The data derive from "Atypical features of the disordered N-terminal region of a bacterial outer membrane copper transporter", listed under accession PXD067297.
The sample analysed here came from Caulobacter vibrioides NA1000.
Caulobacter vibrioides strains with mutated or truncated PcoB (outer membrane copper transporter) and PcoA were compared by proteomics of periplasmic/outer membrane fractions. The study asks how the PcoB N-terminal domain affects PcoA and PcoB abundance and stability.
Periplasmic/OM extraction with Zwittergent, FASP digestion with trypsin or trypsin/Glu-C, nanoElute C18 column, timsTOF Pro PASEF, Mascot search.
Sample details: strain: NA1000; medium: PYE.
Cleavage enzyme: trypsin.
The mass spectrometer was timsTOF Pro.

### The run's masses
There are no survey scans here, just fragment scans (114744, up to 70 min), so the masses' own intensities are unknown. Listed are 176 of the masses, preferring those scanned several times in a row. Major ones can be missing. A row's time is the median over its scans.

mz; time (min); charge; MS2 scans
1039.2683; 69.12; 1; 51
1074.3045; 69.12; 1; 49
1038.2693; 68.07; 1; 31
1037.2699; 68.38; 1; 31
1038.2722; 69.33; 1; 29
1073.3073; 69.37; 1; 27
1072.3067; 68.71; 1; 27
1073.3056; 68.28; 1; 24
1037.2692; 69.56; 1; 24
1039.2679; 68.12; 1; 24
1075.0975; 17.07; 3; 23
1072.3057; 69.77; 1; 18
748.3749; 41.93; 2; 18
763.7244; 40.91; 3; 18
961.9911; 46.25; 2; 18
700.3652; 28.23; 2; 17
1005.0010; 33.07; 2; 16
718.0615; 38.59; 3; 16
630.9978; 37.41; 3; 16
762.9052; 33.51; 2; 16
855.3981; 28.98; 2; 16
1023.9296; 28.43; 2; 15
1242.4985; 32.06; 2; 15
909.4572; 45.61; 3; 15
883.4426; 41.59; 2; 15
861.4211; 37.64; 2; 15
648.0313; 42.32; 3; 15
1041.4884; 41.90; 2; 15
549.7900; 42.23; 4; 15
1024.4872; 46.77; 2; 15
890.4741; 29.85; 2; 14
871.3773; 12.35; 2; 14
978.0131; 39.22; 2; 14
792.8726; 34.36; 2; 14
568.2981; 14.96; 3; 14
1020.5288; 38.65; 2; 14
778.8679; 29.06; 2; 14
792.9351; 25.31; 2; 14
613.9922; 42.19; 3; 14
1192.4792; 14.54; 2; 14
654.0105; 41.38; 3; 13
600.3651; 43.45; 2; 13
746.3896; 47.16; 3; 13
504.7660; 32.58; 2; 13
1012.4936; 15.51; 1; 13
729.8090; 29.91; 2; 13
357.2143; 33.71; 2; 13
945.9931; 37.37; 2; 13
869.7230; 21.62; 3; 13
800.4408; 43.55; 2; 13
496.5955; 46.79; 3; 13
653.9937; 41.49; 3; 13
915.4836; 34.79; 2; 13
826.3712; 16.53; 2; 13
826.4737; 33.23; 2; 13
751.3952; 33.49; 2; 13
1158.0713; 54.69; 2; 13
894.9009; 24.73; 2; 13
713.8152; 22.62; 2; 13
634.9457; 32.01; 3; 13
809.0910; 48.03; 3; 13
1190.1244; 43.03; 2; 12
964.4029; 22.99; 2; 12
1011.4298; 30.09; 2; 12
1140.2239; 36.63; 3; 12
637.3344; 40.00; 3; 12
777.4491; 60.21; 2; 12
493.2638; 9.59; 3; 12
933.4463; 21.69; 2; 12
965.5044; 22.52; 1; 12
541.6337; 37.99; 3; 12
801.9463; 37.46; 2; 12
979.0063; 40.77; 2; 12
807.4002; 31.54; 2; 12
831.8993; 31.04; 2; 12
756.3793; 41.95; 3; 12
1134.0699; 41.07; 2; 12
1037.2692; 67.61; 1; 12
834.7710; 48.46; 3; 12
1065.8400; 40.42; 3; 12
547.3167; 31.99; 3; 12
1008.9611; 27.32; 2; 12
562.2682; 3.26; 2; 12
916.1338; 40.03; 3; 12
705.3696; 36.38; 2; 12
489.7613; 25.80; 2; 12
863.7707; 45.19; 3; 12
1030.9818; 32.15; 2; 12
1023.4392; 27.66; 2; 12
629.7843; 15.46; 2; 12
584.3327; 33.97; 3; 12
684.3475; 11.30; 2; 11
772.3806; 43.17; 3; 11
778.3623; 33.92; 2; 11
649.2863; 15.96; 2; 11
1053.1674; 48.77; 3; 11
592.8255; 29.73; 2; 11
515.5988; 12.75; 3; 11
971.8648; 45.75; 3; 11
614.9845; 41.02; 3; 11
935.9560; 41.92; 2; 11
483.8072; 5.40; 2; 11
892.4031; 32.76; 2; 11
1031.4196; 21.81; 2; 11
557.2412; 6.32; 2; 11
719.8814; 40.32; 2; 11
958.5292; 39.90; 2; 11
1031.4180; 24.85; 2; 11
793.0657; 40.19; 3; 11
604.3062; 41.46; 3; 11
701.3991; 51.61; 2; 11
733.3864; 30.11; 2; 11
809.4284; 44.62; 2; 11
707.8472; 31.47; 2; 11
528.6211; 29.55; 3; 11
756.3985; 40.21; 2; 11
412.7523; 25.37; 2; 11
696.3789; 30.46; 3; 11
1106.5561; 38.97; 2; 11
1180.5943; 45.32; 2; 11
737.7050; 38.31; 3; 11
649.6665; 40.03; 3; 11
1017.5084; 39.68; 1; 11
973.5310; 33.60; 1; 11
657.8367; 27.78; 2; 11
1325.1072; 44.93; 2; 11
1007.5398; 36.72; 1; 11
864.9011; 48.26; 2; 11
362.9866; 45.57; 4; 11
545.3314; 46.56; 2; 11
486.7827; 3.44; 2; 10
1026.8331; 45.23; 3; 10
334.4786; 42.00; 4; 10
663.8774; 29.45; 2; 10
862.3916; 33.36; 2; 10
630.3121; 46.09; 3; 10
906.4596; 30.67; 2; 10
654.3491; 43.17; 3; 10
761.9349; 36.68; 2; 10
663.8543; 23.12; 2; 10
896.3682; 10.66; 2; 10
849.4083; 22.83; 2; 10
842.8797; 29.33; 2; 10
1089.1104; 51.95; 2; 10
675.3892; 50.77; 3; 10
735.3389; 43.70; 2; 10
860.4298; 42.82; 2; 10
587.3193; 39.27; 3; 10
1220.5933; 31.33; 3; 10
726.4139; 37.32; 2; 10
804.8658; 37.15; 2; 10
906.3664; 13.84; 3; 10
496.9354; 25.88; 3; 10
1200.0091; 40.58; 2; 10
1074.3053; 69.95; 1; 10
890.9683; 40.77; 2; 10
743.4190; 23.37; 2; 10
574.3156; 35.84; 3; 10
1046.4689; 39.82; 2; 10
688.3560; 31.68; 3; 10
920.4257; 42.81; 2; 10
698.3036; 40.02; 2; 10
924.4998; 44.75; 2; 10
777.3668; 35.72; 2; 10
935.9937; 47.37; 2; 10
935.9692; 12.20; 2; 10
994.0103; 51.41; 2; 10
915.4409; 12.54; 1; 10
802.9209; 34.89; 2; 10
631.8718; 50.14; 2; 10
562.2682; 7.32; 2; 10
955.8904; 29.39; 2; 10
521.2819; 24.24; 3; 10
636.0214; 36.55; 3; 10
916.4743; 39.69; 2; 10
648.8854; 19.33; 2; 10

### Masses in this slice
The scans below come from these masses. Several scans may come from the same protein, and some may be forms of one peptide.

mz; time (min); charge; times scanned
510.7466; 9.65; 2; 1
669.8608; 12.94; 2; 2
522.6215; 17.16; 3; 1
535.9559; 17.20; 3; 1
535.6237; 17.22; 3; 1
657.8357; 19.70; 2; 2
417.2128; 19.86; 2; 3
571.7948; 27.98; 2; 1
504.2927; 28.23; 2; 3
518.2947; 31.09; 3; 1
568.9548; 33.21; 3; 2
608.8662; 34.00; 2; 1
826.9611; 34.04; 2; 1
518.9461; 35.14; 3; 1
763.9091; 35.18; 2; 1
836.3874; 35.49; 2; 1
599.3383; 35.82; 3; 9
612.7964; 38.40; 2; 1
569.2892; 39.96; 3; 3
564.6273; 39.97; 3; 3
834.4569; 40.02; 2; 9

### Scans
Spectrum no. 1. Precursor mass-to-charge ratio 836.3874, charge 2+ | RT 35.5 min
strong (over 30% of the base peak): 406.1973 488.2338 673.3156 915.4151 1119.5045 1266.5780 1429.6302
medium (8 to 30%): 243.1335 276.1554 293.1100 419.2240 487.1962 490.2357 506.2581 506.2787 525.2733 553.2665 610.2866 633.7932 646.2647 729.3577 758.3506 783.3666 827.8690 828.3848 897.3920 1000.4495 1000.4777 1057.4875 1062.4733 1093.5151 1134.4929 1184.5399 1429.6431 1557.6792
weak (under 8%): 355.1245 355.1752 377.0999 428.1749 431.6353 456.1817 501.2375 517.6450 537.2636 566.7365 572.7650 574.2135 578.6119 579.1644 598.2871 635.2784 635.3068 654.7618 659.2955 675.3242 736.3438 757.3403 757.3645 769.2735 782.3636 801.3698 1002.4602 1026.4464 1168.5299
ID: IEYFGFNQGQPDEK, very high, 99%
From: Uncharacterized protein (CCNA_01084, A0A0H3C8L3)
Labelled peaks: 488.2338 y4 | 406.1973 b3 | 1119.5045 y10 | 1266.5780 y11 | 915.4151 y8 | 673.3156 y6 | 633.7932 y11^2+ | 525.2733 a4 | 1429.6431 y12 | 610.2866 b5 | 729.3577 a6 | 1184.5399 b10 | 243.1335 b2 | 827.8690 parent-NH3^2+ | 553.2665 b4 | 783.3666 y7-H2O | 1062.4733 y9 | 276.1554 y2 | 801.3698 y7 | 598.2871 y5-H2O | 757.3645 b6
Another precursor seems to contribute: EIETYHNLLEGGQEDFESSGAGK (3+), giving 419.2240 y5 | 506.2581 y6 | 782.3636 y8 | 897.3920 y9 | 1000.4777 b8

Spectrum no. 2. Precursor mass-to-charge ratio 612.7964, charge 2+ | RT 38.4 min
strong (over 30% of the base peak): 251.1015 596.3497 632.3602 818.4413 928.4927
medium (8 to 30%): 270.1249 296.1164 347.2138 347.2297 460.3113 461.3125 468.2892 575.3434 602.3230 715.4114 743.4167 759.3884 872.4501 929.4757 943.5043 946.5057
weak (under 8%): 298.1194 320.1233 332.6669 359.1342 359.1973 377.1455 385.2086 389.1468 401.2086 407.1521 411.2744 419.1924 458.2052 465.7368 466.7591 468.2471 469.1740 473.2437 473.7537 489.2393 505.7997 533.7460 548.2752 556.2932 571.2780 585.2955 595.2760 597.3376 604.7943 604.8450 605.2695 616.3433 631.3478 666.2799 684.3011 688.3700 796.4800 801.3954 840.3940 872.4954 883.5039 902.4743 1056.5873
ID: DYQWGDLTVK, very high, 99%
From: Uncharacterized protein (CCNA_01084, A0A0H3C8L3)
Labelled peaks: 818.4413 y7 | 632.3602 y6 | 251.1015 a2 | 928.4927 y8-H2O | 929.4757 y8-NH3 | 946.5057 y8 | 347.2297 y3 | 460.3113 y4 | 575.3434 y5 | 407.1521 b3 | 359.1342 int(WGD) | 401.2086 y7-NH3^2+ | 389.1468 b3-H2O | 473.7537 y8^2+

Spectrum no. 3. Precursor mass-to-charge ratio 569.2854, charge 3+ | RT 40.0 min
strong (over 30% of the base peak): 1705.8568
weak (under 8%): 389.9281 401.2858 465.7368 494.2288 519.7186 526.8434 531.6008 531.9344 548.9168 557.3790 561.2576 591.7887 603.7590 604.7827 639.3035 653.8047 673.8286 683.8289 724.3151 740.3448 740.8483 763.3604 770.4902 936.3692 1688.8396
ID: LLDQGQAGDNVGVLLR and a calcium ion in place of two protons (+37.947 Da), position not fixed by the fragments, low, 40%
From: Elongation factor Tu (tufA, Q99QM0), if the peptide is right
Labelled peaks: 1705.8568 parent | 936.3692 b9 | 740.8483 y14^2+ iso1 | 740.3448 y14^2+ | 770.4902 y7 | 557.3790 y5 | 673.8286 y13-H2O^2+ | 401.2858 y3

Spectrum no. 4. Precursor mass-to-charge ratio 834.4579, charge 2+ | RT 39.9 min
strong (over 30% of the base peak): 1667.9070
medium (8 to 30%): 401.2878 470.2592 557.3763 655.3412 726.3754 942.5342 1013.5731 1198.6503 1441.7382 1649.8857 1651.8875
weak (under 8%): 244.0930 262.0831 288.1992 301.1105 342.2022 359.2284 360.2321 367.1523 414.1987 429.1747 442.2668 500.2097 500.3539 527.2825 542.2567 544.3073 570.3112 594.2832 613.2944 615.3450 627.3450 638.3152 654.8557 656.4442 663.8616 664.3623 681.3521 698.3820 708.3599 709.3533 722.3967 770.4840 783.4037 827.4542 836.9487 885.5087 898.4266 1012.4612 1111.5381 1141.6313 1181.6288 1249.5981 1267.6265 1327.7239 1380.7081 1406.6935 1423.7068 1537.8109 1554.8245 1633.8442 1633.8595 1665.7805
ID: LLDQGQAGDNVGVLLR, very high, 99%
From: Elongation factor Tu (tufA, Q99QM0)
Labelled peaks: 1667.9070 parent | 1013.5731 y10 | 942.5342 y9 | 557.3763 y5 | 1441.7382 y14 | 401.2878 y3 | 1198.6503 y12 | 655.3412 b6 | 726.3754 b7 | 470.2592 b4 | 1141.6313 y11 | 770.4840 y7 | 656.4442 y6 | 342.2022 b3 | 1554.8245 y15 | 527.2825 b5 | 885.5087 y8 | 663.8616 y13^2+ | 1111.5381 b11 | 288.1992 y2 | 638.3152 b6-NH3 | 708.3599 b7-H2O | 1267.6265 b13 | 898.4266 b9 | 1181.6288 y12-NH3 | 1537.8109 y15-NH3 | 429.1747 int(DQGQ) | 442.2668 a4 | 709.3533 b7-NH3 | 1012.4612 b10 | 783.4037 b8 | 654.8557 y13-H2O^2+ | 698.3820 a7 | 414.1987 int(LDQG) | 1380.7081 b14 | 244.0930 int(DQ) | 627.3450 a6 | 500.3539 y4

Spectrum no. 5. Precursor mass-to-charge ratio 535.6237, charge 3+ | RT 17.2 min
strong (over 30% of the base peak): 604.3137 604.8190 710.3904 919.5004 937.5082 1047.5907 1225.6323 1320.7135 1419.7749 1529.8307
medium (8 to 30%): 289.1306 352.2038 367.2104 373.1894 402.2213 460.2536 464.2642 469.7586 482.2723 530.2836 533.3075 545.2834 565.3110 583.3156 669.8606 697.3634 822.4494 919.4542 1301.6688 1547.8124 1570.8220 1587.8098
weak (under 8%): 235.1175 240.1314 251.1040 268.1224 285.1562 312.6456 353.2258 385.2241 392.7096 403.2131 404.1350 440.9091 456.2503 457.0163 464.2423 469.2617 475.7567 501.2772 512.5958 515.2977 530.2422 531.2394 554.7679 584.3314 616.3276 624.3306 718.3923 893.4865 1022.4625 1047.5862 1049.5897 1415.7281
ID: unassigned

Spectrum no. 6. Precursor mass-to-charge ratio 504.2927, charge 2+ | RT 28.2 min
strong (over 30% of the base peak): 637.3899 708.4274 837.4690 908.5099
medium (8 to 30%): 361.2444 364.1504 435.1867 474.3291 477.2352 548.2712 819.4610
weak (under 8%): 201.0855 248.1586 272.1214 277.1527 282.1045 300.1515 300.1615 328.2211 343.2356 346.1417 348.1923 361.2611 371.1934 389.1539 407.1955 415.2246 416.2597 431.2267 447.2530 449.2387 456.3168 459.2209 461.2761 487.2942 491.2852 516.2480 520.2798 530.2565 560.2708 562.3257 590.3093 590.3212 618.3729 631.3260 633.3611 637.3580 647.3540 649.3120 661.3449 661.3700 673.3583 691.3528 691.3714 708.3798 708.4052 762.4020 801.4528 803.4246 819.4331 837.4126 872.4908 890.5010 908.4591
ID: VAEAYILTK, very high, 99%
From: Elongation factor Tu (tufA, Q99QM0)
Labelled peaks: 837.4690 y7 | 908.5099 y8 | 708.4274 y6 | 637.3899 y5 | 361.2444 y3 | 474.3291 y4 | 819.4610 y7-H2O | 477.2352 int(EAYI) | 364.1504 int(EAY) | 435.1867 int(AEAY) | 890.5010 y8-H2O | 248.1586 y2 | 272.1214 int(AEA) | 491.2852 int(YILT) | 348.1923 int(AYI) | 346.1417 int(EAY-H2O) | 516.2480 b5-H2O | 343.2356 y3-H2O | 461.2761 int(AYIL) | 456.3168 y4-H2O | 300.1515 b3 | 201.0855 int(AE) | 328.2211 int(ILT) | 371.1934 b4 | 277.1527 int(YI)

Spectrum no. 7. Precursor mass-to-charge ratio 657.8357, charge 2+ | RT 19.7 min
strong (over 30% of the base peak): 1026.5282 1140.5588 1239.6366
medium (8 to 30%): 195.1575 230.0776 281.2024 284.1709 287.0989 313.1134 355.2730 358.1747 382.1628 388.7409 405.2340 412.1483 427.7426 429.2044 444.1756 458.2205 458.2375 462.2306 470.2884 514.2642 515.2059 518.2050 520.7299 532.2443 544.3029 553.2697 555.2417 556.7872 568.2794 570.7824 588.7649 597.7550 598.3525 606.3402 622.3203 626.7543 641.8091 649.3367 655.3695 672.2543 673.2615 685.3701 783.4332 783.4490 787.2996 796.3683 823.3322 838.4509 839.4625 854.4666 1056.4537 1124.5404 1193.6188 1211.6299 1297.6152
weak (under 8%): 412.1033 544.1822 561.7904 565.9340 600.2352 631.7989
ID: KLLDQGQAGDNVG, very high, 99%
From: Elongation factor Tu (tufA, Q99QM0)
Labelled peaks: 1239.6366 b12 | 1140.5588 b11 | 1026.5282 b10 | 1211.6299 a12 | 355.2730 b3 | 570.7824 b11^2+ | 287.0989 int(GDN) | 515.2059 y6-NH3 | 655.3695 b6 | 783.4332 b7 | 854.4666 b8 | 598.3525 b5 | 532.2443 y6 | 444.1756 y5-NH3 | 427.7426 b8^2+ | 470.2884 b4 | 230.0776 int(DN) | 1056.4537 y11-NH3 | 561.7904 b11-H2O^2+

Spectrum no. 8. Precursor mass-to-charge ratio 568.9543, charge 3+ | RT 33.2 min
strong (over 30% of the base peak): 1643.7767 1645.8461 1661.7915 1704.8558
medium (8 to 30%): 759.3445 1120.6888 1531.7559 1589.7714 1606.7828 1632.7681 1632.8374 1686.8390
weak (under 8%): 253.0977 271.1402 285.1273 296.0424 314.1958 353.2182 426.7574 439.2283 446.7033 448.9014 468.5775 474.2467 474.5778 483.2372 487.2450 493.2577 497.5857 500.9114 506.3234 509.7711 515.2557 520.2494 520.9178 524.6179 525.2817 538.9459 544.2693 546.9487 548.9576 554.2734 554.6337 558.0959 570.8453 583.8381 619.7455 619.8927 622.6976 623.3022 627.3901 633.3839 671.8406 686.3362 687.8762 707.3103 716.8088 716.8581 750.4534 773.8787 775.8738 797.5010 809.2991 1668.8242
ID: unknown

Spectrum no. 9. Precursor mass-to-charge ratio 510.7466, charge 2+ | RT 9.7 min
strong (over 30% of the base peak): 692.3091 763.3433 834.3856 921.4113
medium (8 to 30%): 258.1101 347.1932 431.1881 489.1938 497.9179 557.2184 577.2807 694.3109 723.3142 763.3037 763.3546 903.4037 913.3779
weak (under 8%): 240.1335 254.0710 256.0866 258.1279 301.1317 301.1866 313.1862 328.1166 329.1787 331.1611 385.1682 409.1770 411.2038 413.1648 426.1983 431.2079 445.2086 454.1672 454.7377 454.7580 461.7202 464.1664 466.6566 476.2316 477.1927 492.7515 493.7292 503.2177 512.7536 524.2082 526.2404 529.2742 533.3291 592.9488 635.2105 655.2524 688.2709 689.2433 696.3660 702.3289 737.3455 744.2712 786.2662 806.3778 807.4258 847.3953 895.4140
ID: VSAADTEAEK, very high, 99%
From: Uncharacterized protein (CCNA_01084, A0A0H3C8L3)
Labelled peaks: 921.4113 y9 | 834.3856 y8 | 763.3433 y7 | 692.3091 y6 | 903.4037 y9-H2O | 577.2807 y5 | 347.1932 y3 | 301.1866 a4 | 409.1770 y8-NH3^2+ | 426.1983 b5-H2O | 240.1335 b3-H2O | 329.1787 b4 | 476.2316 y4

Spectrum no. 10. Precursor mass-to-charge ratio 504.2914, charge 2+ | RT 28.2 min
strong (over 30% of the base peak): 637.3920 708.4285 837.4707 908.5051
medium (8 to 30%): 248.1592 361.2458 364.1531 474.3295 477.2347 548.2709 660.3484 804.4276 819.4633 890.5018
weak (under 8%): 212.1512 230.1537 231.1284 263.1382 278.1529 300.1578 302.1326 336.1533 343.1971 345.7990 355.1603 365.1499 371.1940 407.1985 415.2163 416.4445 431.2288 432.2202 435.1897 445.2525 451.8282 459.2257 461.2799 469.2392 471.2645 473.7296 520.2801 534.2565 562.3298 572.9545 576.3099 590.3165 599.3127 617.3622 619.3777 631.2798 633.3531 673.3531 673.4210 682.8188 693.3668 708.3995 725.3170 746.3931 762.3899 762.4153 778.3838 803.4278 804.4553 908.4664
The same precursor as scan 6 and at about the same time. Shared peaks include scan 6's b4, y2, y3, y4, y5, y6, y7 and y8.
ID: VAEAYILTK, very high, 99%
From: Elongation factor Tu (tufA, Q99QM0)
Labelled peaks: 837.4707 y7 | 908.5051 y8 | 708.4285 y6 | 637.3920 y5 | 361.2458 y3 | 248.1592 y2 | 819.4633 y7-H2O | 477.2347 int(EAYI) | 474.3295 y4 | 890.5018 y8-H2O | 364.1531 int(EAY) | 435.1897 int(AEAY) | 619.3777 y5-H2O | 300.1578 b3 | 343.1971 a4 | 230.1537 y2-H2O | 534.2565 b5 | 371.1940 b4

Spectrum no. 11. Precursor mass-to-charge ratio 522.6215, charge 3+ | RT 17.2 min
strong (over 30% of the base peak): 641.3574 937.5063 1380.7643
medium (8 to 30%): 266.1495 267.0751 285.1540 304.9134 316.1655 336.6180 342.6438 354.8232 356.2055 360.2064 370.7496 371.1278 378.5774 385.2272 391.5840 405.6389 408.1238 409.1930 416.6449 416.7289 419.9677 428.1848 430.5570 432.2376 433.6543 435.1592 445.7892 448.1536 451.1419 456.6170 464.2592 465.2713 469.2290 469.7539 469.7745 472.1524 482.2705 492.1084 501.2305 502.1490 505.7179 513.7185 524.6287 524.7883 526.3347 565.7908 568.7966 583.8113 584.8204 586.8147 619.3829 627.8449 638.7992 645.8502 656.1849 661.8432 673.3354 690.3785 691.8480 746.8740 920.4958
ID: GQVLCKPGSITPHTK, moderate, 70%
From: Elongation factor Tu (tufA, Q99QM0), if the peptide is right
Labelled peaks: 1380.7643 y13 | 937.5063 y9 | 641.3574 y12^2+ | 482.2705 y4 | 464.2592 y4-H2O | 524.7883 y10-NH3^2+ | 316.1655 int(VLC) | 285.1540 b3 | 920.4958 y9-NH3

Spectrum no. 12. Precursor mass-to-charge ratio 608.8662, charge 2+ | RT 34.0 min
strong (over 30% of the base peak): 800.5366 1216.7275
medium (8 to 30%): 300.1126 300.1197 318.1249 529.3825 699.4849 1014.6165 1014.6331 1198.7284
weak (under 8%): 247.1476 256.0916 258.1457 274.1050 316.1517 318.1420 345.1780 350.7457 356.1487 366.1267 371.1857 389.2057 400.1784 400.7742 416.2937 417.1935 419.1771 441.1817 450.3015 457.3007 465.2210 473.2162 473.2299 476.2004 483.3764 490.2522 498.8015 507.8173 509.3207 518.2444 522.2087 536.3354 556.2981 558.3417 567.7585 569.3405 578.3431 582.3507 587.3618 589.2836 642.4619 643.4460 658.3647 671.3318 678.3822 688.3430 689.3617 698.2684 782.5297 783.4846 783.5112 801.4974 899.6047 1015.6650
ID: TTDVTGIIKLR, very high, 99%
From: Elongation factor Tu (tufA, Q99QM0)
Labelled peaks: 1216.7275 parent | 800.5366 y7 | 699.4849 y6 | 529.3825 y4 | 318.1249 b3 | 300.1197 b3-H2O | 1014.6331 y9 | 417.1935 b4 | 507.8173 y9^2+ | 558.3417 y10^2+ | 642.4619 y5 | 899.6047 y8 | 416.2937 y3 | 490.2522 a5 | 316.1517 int(TDV) | 518.2444 b5 | 688.3430 b7 | 783.5112 y7-NH3 | 400.7742 y7^2+ | 782.5297 y7-H2O | 258.1457 int(VTG) | 450.3015 y8^2+

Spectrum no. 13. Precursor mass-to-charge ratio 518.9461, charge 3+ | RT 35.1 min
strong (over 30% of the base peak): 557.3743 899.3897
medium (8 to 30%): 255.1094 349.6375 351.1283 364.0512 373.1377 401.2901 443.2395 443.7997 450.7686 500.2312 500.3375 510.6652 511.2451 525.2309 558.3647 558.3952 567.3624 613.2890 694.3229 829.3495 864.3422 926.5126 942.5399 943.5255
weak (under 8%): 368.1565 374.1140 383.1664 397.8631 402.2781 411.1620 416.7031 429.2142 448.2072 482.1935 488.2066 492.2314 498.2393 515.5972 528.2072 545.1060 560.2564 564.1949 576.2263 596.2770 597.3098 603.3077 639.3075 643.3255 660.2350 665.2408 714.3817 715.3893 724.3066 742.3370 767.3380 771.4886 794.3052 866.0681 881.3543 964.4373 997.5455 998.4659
Relative to scan 4, the neutral mass is about 113.08 Da lighter. Shared peaks include that scan's y3, y5 and y9. Shifted by that mass: that scan's b7 to 613.2890 (b6 here), b10 to 899.3897 (b9 here), b11 to 998.4659 (b10 here).
ID: LDQGQAGDNVGVLLR, moderate, 65%
From: Elongation factor Tu (tufA, Q99QM0), if the peptide is right
Labelled peaks: 557.3743 y5 | 899.3897 b9 | 401.2901 y3 | 613.2890 b6 | 942.5399 y9 | 525.2309 b5-NH3 | 998.4659 b10 | 767.3380 b8-H2O | 596.2770 b6-NH3

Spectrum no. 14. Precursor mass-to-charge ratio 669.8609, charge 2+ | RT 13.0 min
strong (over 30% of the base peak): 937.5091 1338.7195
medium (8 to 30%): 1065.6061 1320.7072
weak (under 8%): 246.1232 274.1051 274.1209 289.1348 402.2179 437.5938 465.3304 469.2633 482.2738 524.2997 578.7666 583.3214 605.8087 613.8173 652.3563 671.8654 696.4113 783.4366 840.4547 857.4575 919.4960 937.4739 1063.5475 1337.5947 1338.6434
ID: LC[Carbamidomethyl]KPGSITPHTK, very high, 99%
From: Elongation factor Tu (tufA, Q99QM0)
Labelled peaks: 1338.7195 parent | 937.5091 y9 | 1065.6061 y10 | 482.2738 y4 | 274.1209 b2 | 583.3214 y5 | 524.2997 y10-H2O^2+ | 402.2179 b3 | 937.4739 b9-NH3 | 289.1348 int(C[Carbamidomethyl]K) | 919.4960 y9-H2O | 857.4575 b8 | 840.4547 y8 | 696.4113 y6 | 783.4366 y7 | 469.2633 y9^2+

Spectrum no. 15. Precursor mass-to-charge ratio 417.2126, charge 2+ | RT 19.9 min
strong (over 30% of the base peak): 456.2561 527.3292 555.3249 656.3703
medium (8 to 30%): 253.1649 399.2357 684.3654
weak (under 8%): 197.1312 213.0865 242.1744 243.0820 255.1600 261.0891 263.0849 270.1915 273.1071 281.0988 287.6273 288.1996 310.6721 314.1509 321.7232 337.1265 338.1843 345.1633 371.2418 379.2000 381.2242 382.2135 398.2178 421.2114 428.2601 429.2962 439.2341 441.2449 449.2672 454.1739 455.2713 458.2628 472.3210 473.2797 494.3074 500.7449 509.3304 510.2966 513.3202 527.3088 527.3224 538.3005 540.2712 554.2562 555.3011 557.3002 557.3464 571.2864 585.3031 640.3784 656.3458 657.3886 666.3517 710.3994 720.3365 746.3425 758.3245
ID: LREGVEM, very high, 99%
From: Elongation factor Tu (tufA, Q99QM0)
Labelled peaks: 527.3292 a5 | 555.3249 b5 | 656.3703 a6 | 456.2561 b4 | 684.3654 b6 | 253.1649 b2-NH3 | 399.2357 b3 | 439.2341 b4-NH3 | 371.2418 a3 | 270.1915 b2 | 261.0891 y2-H2O | 428.2601 a4 | 720.3365 y6 | 382.2135 b3-NH3 | 538.3005 b5-NH3 | 381.2242 b3-H2O | 666.3517 b6-H2O

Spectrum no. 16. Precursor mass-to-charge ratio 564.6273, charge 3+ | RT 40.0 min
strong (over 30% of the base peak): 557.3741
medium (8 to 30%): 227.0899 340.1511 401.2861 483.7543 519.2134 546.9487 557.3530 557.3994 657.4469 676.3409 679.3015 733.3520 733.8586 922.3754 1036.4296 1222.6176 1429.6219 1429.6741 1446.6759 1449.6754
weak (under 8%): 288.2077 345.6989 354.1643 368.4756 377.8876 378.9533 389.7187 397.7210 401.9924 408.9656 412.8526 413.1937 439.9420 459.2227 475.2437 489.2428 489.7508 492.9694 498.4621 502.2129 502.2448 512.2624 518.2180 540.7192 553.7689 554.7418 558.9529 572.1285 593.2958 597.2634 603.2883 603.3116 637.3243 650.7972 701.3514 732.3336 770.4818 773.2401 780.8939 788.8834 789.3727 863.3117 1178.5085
Against scan 4, this peptide measures about 23.96 Da heavier. The peaks in common include that scan's y2, y3, y5 and y7. Moved by the same mass: scan 4's b9 to 922.3754, b10 to 1036.4296, y12 to 1222.6176.
ID: LLDQGQAGDNVGVLLR + an aluminium ion in place of three protons (+23.958 Da) (site open), high, 90%
From: Elongation factor Tu (tufA, Q99QM0)
Labelled peaks: 557.3741 y5 | 401.2861 y3 | 1222.6176 y12 | 922.3754 b9 | 1036.4296 b10 | 733.8586 y14^2+ iso1 | 733.3520 y14^2+ | 483.7543 y9^2+ | 558.9529 parent-NH3^3+ | 637.3243 b6-H2O | 475.2437 y9-NH3^2+ | 603.2883 y12-NH3^2+ | 780.8939 y15-H2O^2+ | 288.2077 y2 | 770.4818 y7

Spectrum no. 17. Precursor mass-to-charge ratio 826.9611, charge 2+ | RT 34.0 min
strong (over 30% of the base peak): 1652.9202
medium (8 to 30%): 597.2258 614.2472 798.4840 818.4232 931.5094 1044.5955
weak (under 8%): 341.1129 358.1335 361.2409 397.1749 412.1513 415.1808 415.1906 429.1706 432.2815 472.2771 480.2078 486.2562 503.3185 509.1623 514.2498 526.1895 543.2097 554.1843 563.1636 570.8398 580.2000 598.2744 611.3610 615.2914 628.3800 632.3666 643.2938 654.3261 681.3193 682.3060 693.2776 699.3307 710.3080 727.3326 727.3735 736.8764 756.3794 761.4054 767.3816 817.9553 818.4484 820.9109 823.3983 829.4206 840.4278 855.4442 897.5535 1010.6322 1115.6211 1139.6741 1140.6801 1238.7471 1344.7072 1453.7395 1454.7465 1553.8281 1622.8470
ID: VGEEVEIVGIRPVQ[Deamidated]K, moderate, 70%; VGEEVEIVGIR[Deamidated]PVQK, very low, 5%
From: Elongation factor Tu (tufA, Q99QM0), if the peptide is right
Labelled peaks, assuming the first: 1652.9202 parent | 798.4840 y7 | 628.3800 y5 | 897.5535 y8 | 643.2938 b6 | 756.3794 b7 | 1238.7471 y11 | 472.2771 y4 | 415.1808 b4 | 514.2498 b5 | 855.4442 b8 | 1010.6322 y9 | 397.1749 b4-H2O | 1140.6801 y10 iso1 | 818.4484 parent-NH3^2+ | 1139.6741 y10 | 817.9553 parent-H2O^2+ | 486.2562 a5

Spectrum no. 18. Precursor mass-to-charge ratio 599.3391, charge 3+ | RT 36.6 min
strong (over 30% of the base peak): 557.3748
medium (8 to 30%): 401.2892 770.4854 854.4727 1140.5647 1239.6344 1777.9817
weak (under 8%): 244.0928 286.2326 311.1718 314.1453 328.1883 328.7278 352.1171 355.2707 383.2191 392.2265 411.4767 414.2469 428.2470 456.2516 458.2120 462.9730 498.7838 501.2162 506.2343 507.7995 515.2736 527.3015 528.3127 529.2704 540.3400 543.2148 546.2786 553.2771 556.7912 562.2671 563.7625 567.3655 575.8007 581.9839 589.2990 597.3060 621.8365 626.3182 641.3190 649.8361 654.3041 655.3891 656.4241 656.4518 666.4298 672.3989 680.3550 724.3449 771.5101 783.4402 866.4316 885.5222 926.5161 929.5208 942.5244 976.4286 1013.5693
Relative to scan 4, the neutral mass is about 128.09 Da heavier. Shared peaks include that scan's y3, y5, y6, y7, y8, y9 and y10. Moved by the same mass: scan 4's b5 to 655.3891 (b6 here), b6 to 783.4402 (b7 here), b7 to 854.4727 (b8 here), b10 to 1140.5647 (b11 here), b11 to 1239.6344 (b12 here).
ID: KLLDQGQAGDNVGVLLR, very high, 99%
From: Elongation factor Tu (tufA, Q99QM0)
Labelled peaks: 557.3748 y5 | 401.2892 y3 | 1140.5647 b11 | 770.4854 y7 | 854.4727 b8 | 1239.6344 b12 | 783.4402 b7 | 656.4518 y6 | 885.5222 y8 | 1013.5693 y10 | 655.3891 b6 | 942.5244 y9 | 244.0928 int(DQ) | 540.3400 y5-NH3 | 383.2191 b7-H2O^2+ | 314.1453 int(QGQ) | 328.1883 b6^2+ | 328.7278 y6^2+ | 456.2516 b9^2+ | 392.2265 b7^2+ | 498.7838 y10-NH3^2+ | 562.2671 b11-NH3^2+ | 355.2707 b3

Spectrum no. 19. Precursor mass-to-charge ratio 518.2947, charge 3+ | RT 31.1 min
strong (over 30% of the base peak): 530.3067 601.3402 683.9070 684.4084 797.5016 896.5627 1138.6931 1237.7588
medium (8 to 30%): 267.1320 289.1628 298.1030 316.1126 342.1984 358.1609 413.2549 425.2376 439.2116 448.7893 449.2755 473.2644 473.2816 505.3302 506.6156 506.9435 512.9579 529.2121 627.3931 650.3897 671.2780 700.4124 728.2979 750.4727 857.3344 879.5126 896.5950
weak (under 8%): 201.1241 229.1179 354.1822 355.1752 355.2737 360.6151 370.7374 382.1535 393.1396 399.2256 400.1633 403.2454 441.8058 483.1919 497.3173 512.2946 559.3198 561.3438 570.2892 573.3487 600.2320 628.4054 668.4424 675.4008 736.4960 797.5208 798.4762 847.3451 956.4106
ID: GEEVEIVGIRPVQK, very high, 99%
From: Elongation factor Tu (tufA, Q99QM0)
Labelled peaks: 1138.6931 y10 | 1237.7588 y11 | 797.5016 y7 | 684.4084 y12^2+ iso1 | 683.9070 y12^2+ | 896.5627 y8 | 505.3302 y9^2+ | 448.7893 y8^2+ | 358.1609 int(EEV) | 316.1126 b3 | 627.3931 y5 | 298.1030 b3-H2O | 675.4008 y12-NH3^2+ | 561.3438 y10-NH3^2+ | 512.2946 parent-H2O^3+ | 399.2256 int(EIVG) | 229.1179 int(EV) | 201.1241 int(EV-CO) | 370.7374 y6^2+

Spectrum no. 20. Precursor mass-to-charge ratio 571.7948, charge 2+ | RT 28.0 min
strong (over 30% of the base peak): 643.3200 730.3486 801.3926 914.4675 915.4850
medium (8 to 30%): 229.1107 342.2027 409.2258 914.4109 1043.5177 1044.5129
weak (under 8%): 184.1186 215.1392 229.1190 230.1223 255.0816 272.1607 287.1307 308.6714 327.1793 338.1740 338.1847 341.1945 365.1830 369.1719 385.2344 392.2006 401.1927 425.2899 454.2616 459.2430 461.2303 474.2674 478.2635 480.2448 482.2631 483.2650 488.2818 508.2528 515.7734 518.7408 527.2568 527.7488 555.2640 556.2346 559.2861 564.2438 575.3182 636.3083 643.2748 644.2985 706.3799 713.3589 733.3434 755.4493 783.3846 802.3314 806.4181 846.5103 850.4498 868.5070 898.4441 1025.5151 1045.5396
ID: VELASAYAYR, very high, 99%
From: Uncharacterized protein (CCNA_01084, A0A0H3C8L3)
Labelled peaks: 730.3486 y6 | 801.3926 y7 | 914.4675 y8 | 643.3200 y5 | 342.2027 b3 | 1043.5177 y9 | 409.2258 y3 | 338.1847 y2 | 229.1190 b2 | 392.2006 y3-NH3 | 783.3846 y7-H2O | 1025.5151 y9-H2O | 401.1927 y7^2+ | 272.1607 int(LAS) | 555.2640 y4-NH3 | 482.2631 b5-H2O

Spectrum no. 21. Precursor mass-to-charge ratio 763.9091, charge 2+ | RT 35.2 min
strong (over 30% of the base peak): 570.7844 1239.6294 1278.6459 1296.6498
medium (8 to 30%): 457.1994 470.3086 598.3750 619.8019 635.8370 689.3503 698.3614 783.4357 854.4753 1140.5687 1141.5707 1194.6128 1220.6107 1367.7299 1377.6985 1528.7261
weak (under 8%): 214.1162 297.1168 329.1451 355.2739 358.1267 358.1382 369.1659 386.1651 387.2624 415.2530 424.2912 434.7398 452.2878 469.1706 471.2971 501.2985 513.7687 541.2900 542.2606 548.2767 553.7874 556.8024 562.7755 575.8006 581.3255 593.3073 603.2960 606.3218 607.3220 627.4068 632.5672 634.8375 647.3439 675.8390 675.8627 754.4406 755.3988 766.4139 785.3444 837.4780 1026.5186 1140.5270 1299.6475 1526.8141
Against scan 7, the neutral mass is about 212.15 Da heavier. Recurring here: that scan's b3, b7, b8, b10, b11, b11^2+ and b12.
ID: KLLDQGQAGDNVGVL, very high, 99%
From: Elongation factor Tu (tufA, Q99QM0)
Labelled peaks: 1296.6498 b13 | 1239.6294 b12 | 1278.6459 b13-H2O | 570.7844 b11^2+ | 698.3614 b14^2+ | 783.4357 b7 | 1377.6985 b14-H2O | 854.4753 b8 | 689.3503 b14-H2O^2+ | 1140.5687 b11 | 355.2739 b3 | 329.1451 int(DNV) | 501.2985 y5 | 358.1382 int(AGDN) | 387.2624 y4 | 1526.8141 parent | 1026.5186 b10 | 386.1651 int(GDNV) | 214.1162 int(NV) | 755.3988 parent-NH3^2+ | 581.3255 b5-NH3 | 766.4139 b7-NH3 | 452.2878 b4-H2O | 513.7687 b10^2+

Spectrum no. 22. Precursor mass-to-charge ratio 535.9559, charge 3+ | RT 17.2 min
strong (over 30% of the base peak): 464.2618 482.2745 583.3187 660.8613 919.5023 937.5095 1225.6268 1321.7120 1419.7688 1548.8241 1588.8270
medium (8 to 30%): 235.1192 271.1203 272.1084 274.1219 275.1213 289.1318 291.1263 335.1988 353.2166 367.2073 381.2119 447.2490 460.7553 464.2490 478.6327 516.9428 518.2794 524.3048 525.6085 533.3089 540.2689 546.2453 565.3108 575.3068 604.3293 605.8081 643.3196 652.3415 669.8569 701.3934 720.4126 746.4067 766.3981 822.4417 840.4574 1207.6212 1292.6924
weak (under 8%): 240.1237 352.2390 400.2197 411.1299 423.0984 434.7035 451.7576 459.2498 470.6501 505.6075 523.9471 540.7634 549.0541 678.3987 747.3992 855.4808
ID: GQ[Ammonia-loss]VLC[Carbamidomethyl]KPGSITPHTK, low, 40%
From: Elongation factor Tu (tufA, Q99QM0), if the peptide is right
Labelled peaks: 1419.7688 y13-H2O | 919.5023 y9-H2O | 1321.7120 y12-NH3 | 1225.6268 y11 | 660.8613 y12-H2O^2+ | 937.5095 y9 | 1548.8241 y14 | 482.2745 y4 | 583.3187 y5 | 464.2618 y4-H2O | 367.2073 y3-H2O | 669.8569 y12^2+ | 1207.6212 y11-H2O | 565.3108 y5-H2O | 289.1318 int(C[Carbamidomethyl]K) | 822.4417 y8-H2O | 274.1219 int(LC[Carbamidomethyl]) | 766.3981 b7 | 353.2166 a4 | 533.3089 y10^2+ | 524.3048 y10-H2O^2+ | 840.4574 y8 | 381.2119 b4 | 235.1192 int(PH) | 516.9428 y14^3+ | 678.3987 y6-H2O

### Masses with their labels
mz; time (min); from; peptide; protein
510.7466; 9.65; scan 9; VSAADTEAEK; Uncharacterized protein (A0A0H3C8L3)
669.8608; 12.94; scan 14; LC[Carbamidomethyl]KPGSITPHTK; tufA
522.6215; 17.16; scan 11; GQVLCKPGSITPHTK (uncertain); tufA, if the peptide is right
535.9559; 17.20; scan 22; GQ[Ammonia-loss]VLC[Carbamidomethyl]KPGSITPHTK (only a guess); tufA, if the peptide is right
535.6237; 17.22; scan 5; unassigned; -
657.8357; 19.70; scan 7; KLLDQGQAGDNVG; tufA
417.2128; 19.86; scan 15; LREGVEM; tufA
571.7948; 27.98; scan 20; VELASAYAYR; Uncharacterized protein (A0A0H3C8L3)
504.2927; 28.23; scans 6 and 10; VAEAYILTK; tufA
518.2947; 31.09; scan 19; GEEVEIVGIRPVQK; tufA
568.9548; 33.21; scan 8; unassigned; -
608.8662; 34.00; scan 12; TTDVTGIIKLR; tufA
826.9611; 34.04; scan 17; VGEEVEIVGIRPVQ[Deamidated]K (uncertain); tufA, if the peptide is right
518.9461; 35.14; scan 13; LDQGQAGDNVGVLLR (uncertain); tufA, if the peptide is right
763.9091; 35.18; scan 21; KLLDQGQAGDNVGVL; tufA
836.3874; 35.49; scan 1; IEYFGFNQGQPDEK; Uncharacterized protein (A0A0H3C8L3)
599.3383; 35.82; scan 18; KLLDQGQAGDNVGVLLR; tufA
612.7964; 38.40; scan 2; DYQWGDLTVK; Uncharacterized protein (A0A0H3C8L3)
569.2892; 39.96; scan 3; LLDQGQAGDNVGVLLR plus a calcium ion in place of two protons (+37.947 Da), site not determined (only a guess); tufA, if the peptide is right
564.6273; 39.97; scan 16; LLDQGQAGDNVGVLLR with an aluminium ion in place of three protons (+23.958 Da); the site is not settled; tufA
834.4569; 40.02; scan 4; LLDQGQAGDNVGVLLR; tufA

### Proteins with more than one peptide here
- Scans 1, 2, 9 and 20: 4 peptides of Uncharacterized protein (CCNA_01084, A0A0H3C8L3). These scans cover residues 53-62, 102-125 and 303-312 of its 411 residues.
- Scans 4, 6, 7, 10, 12, 14, 15, 16, 18, 19 and 21: 9 peptides of Elongation factor Tu (tufA, Q99QM0). These scans cover residues 242-255, 266-282, 295-306, 308-316 and 337-352 of its 396 residues. Scans 3, 11, 13, 17 and 22 may belong here too.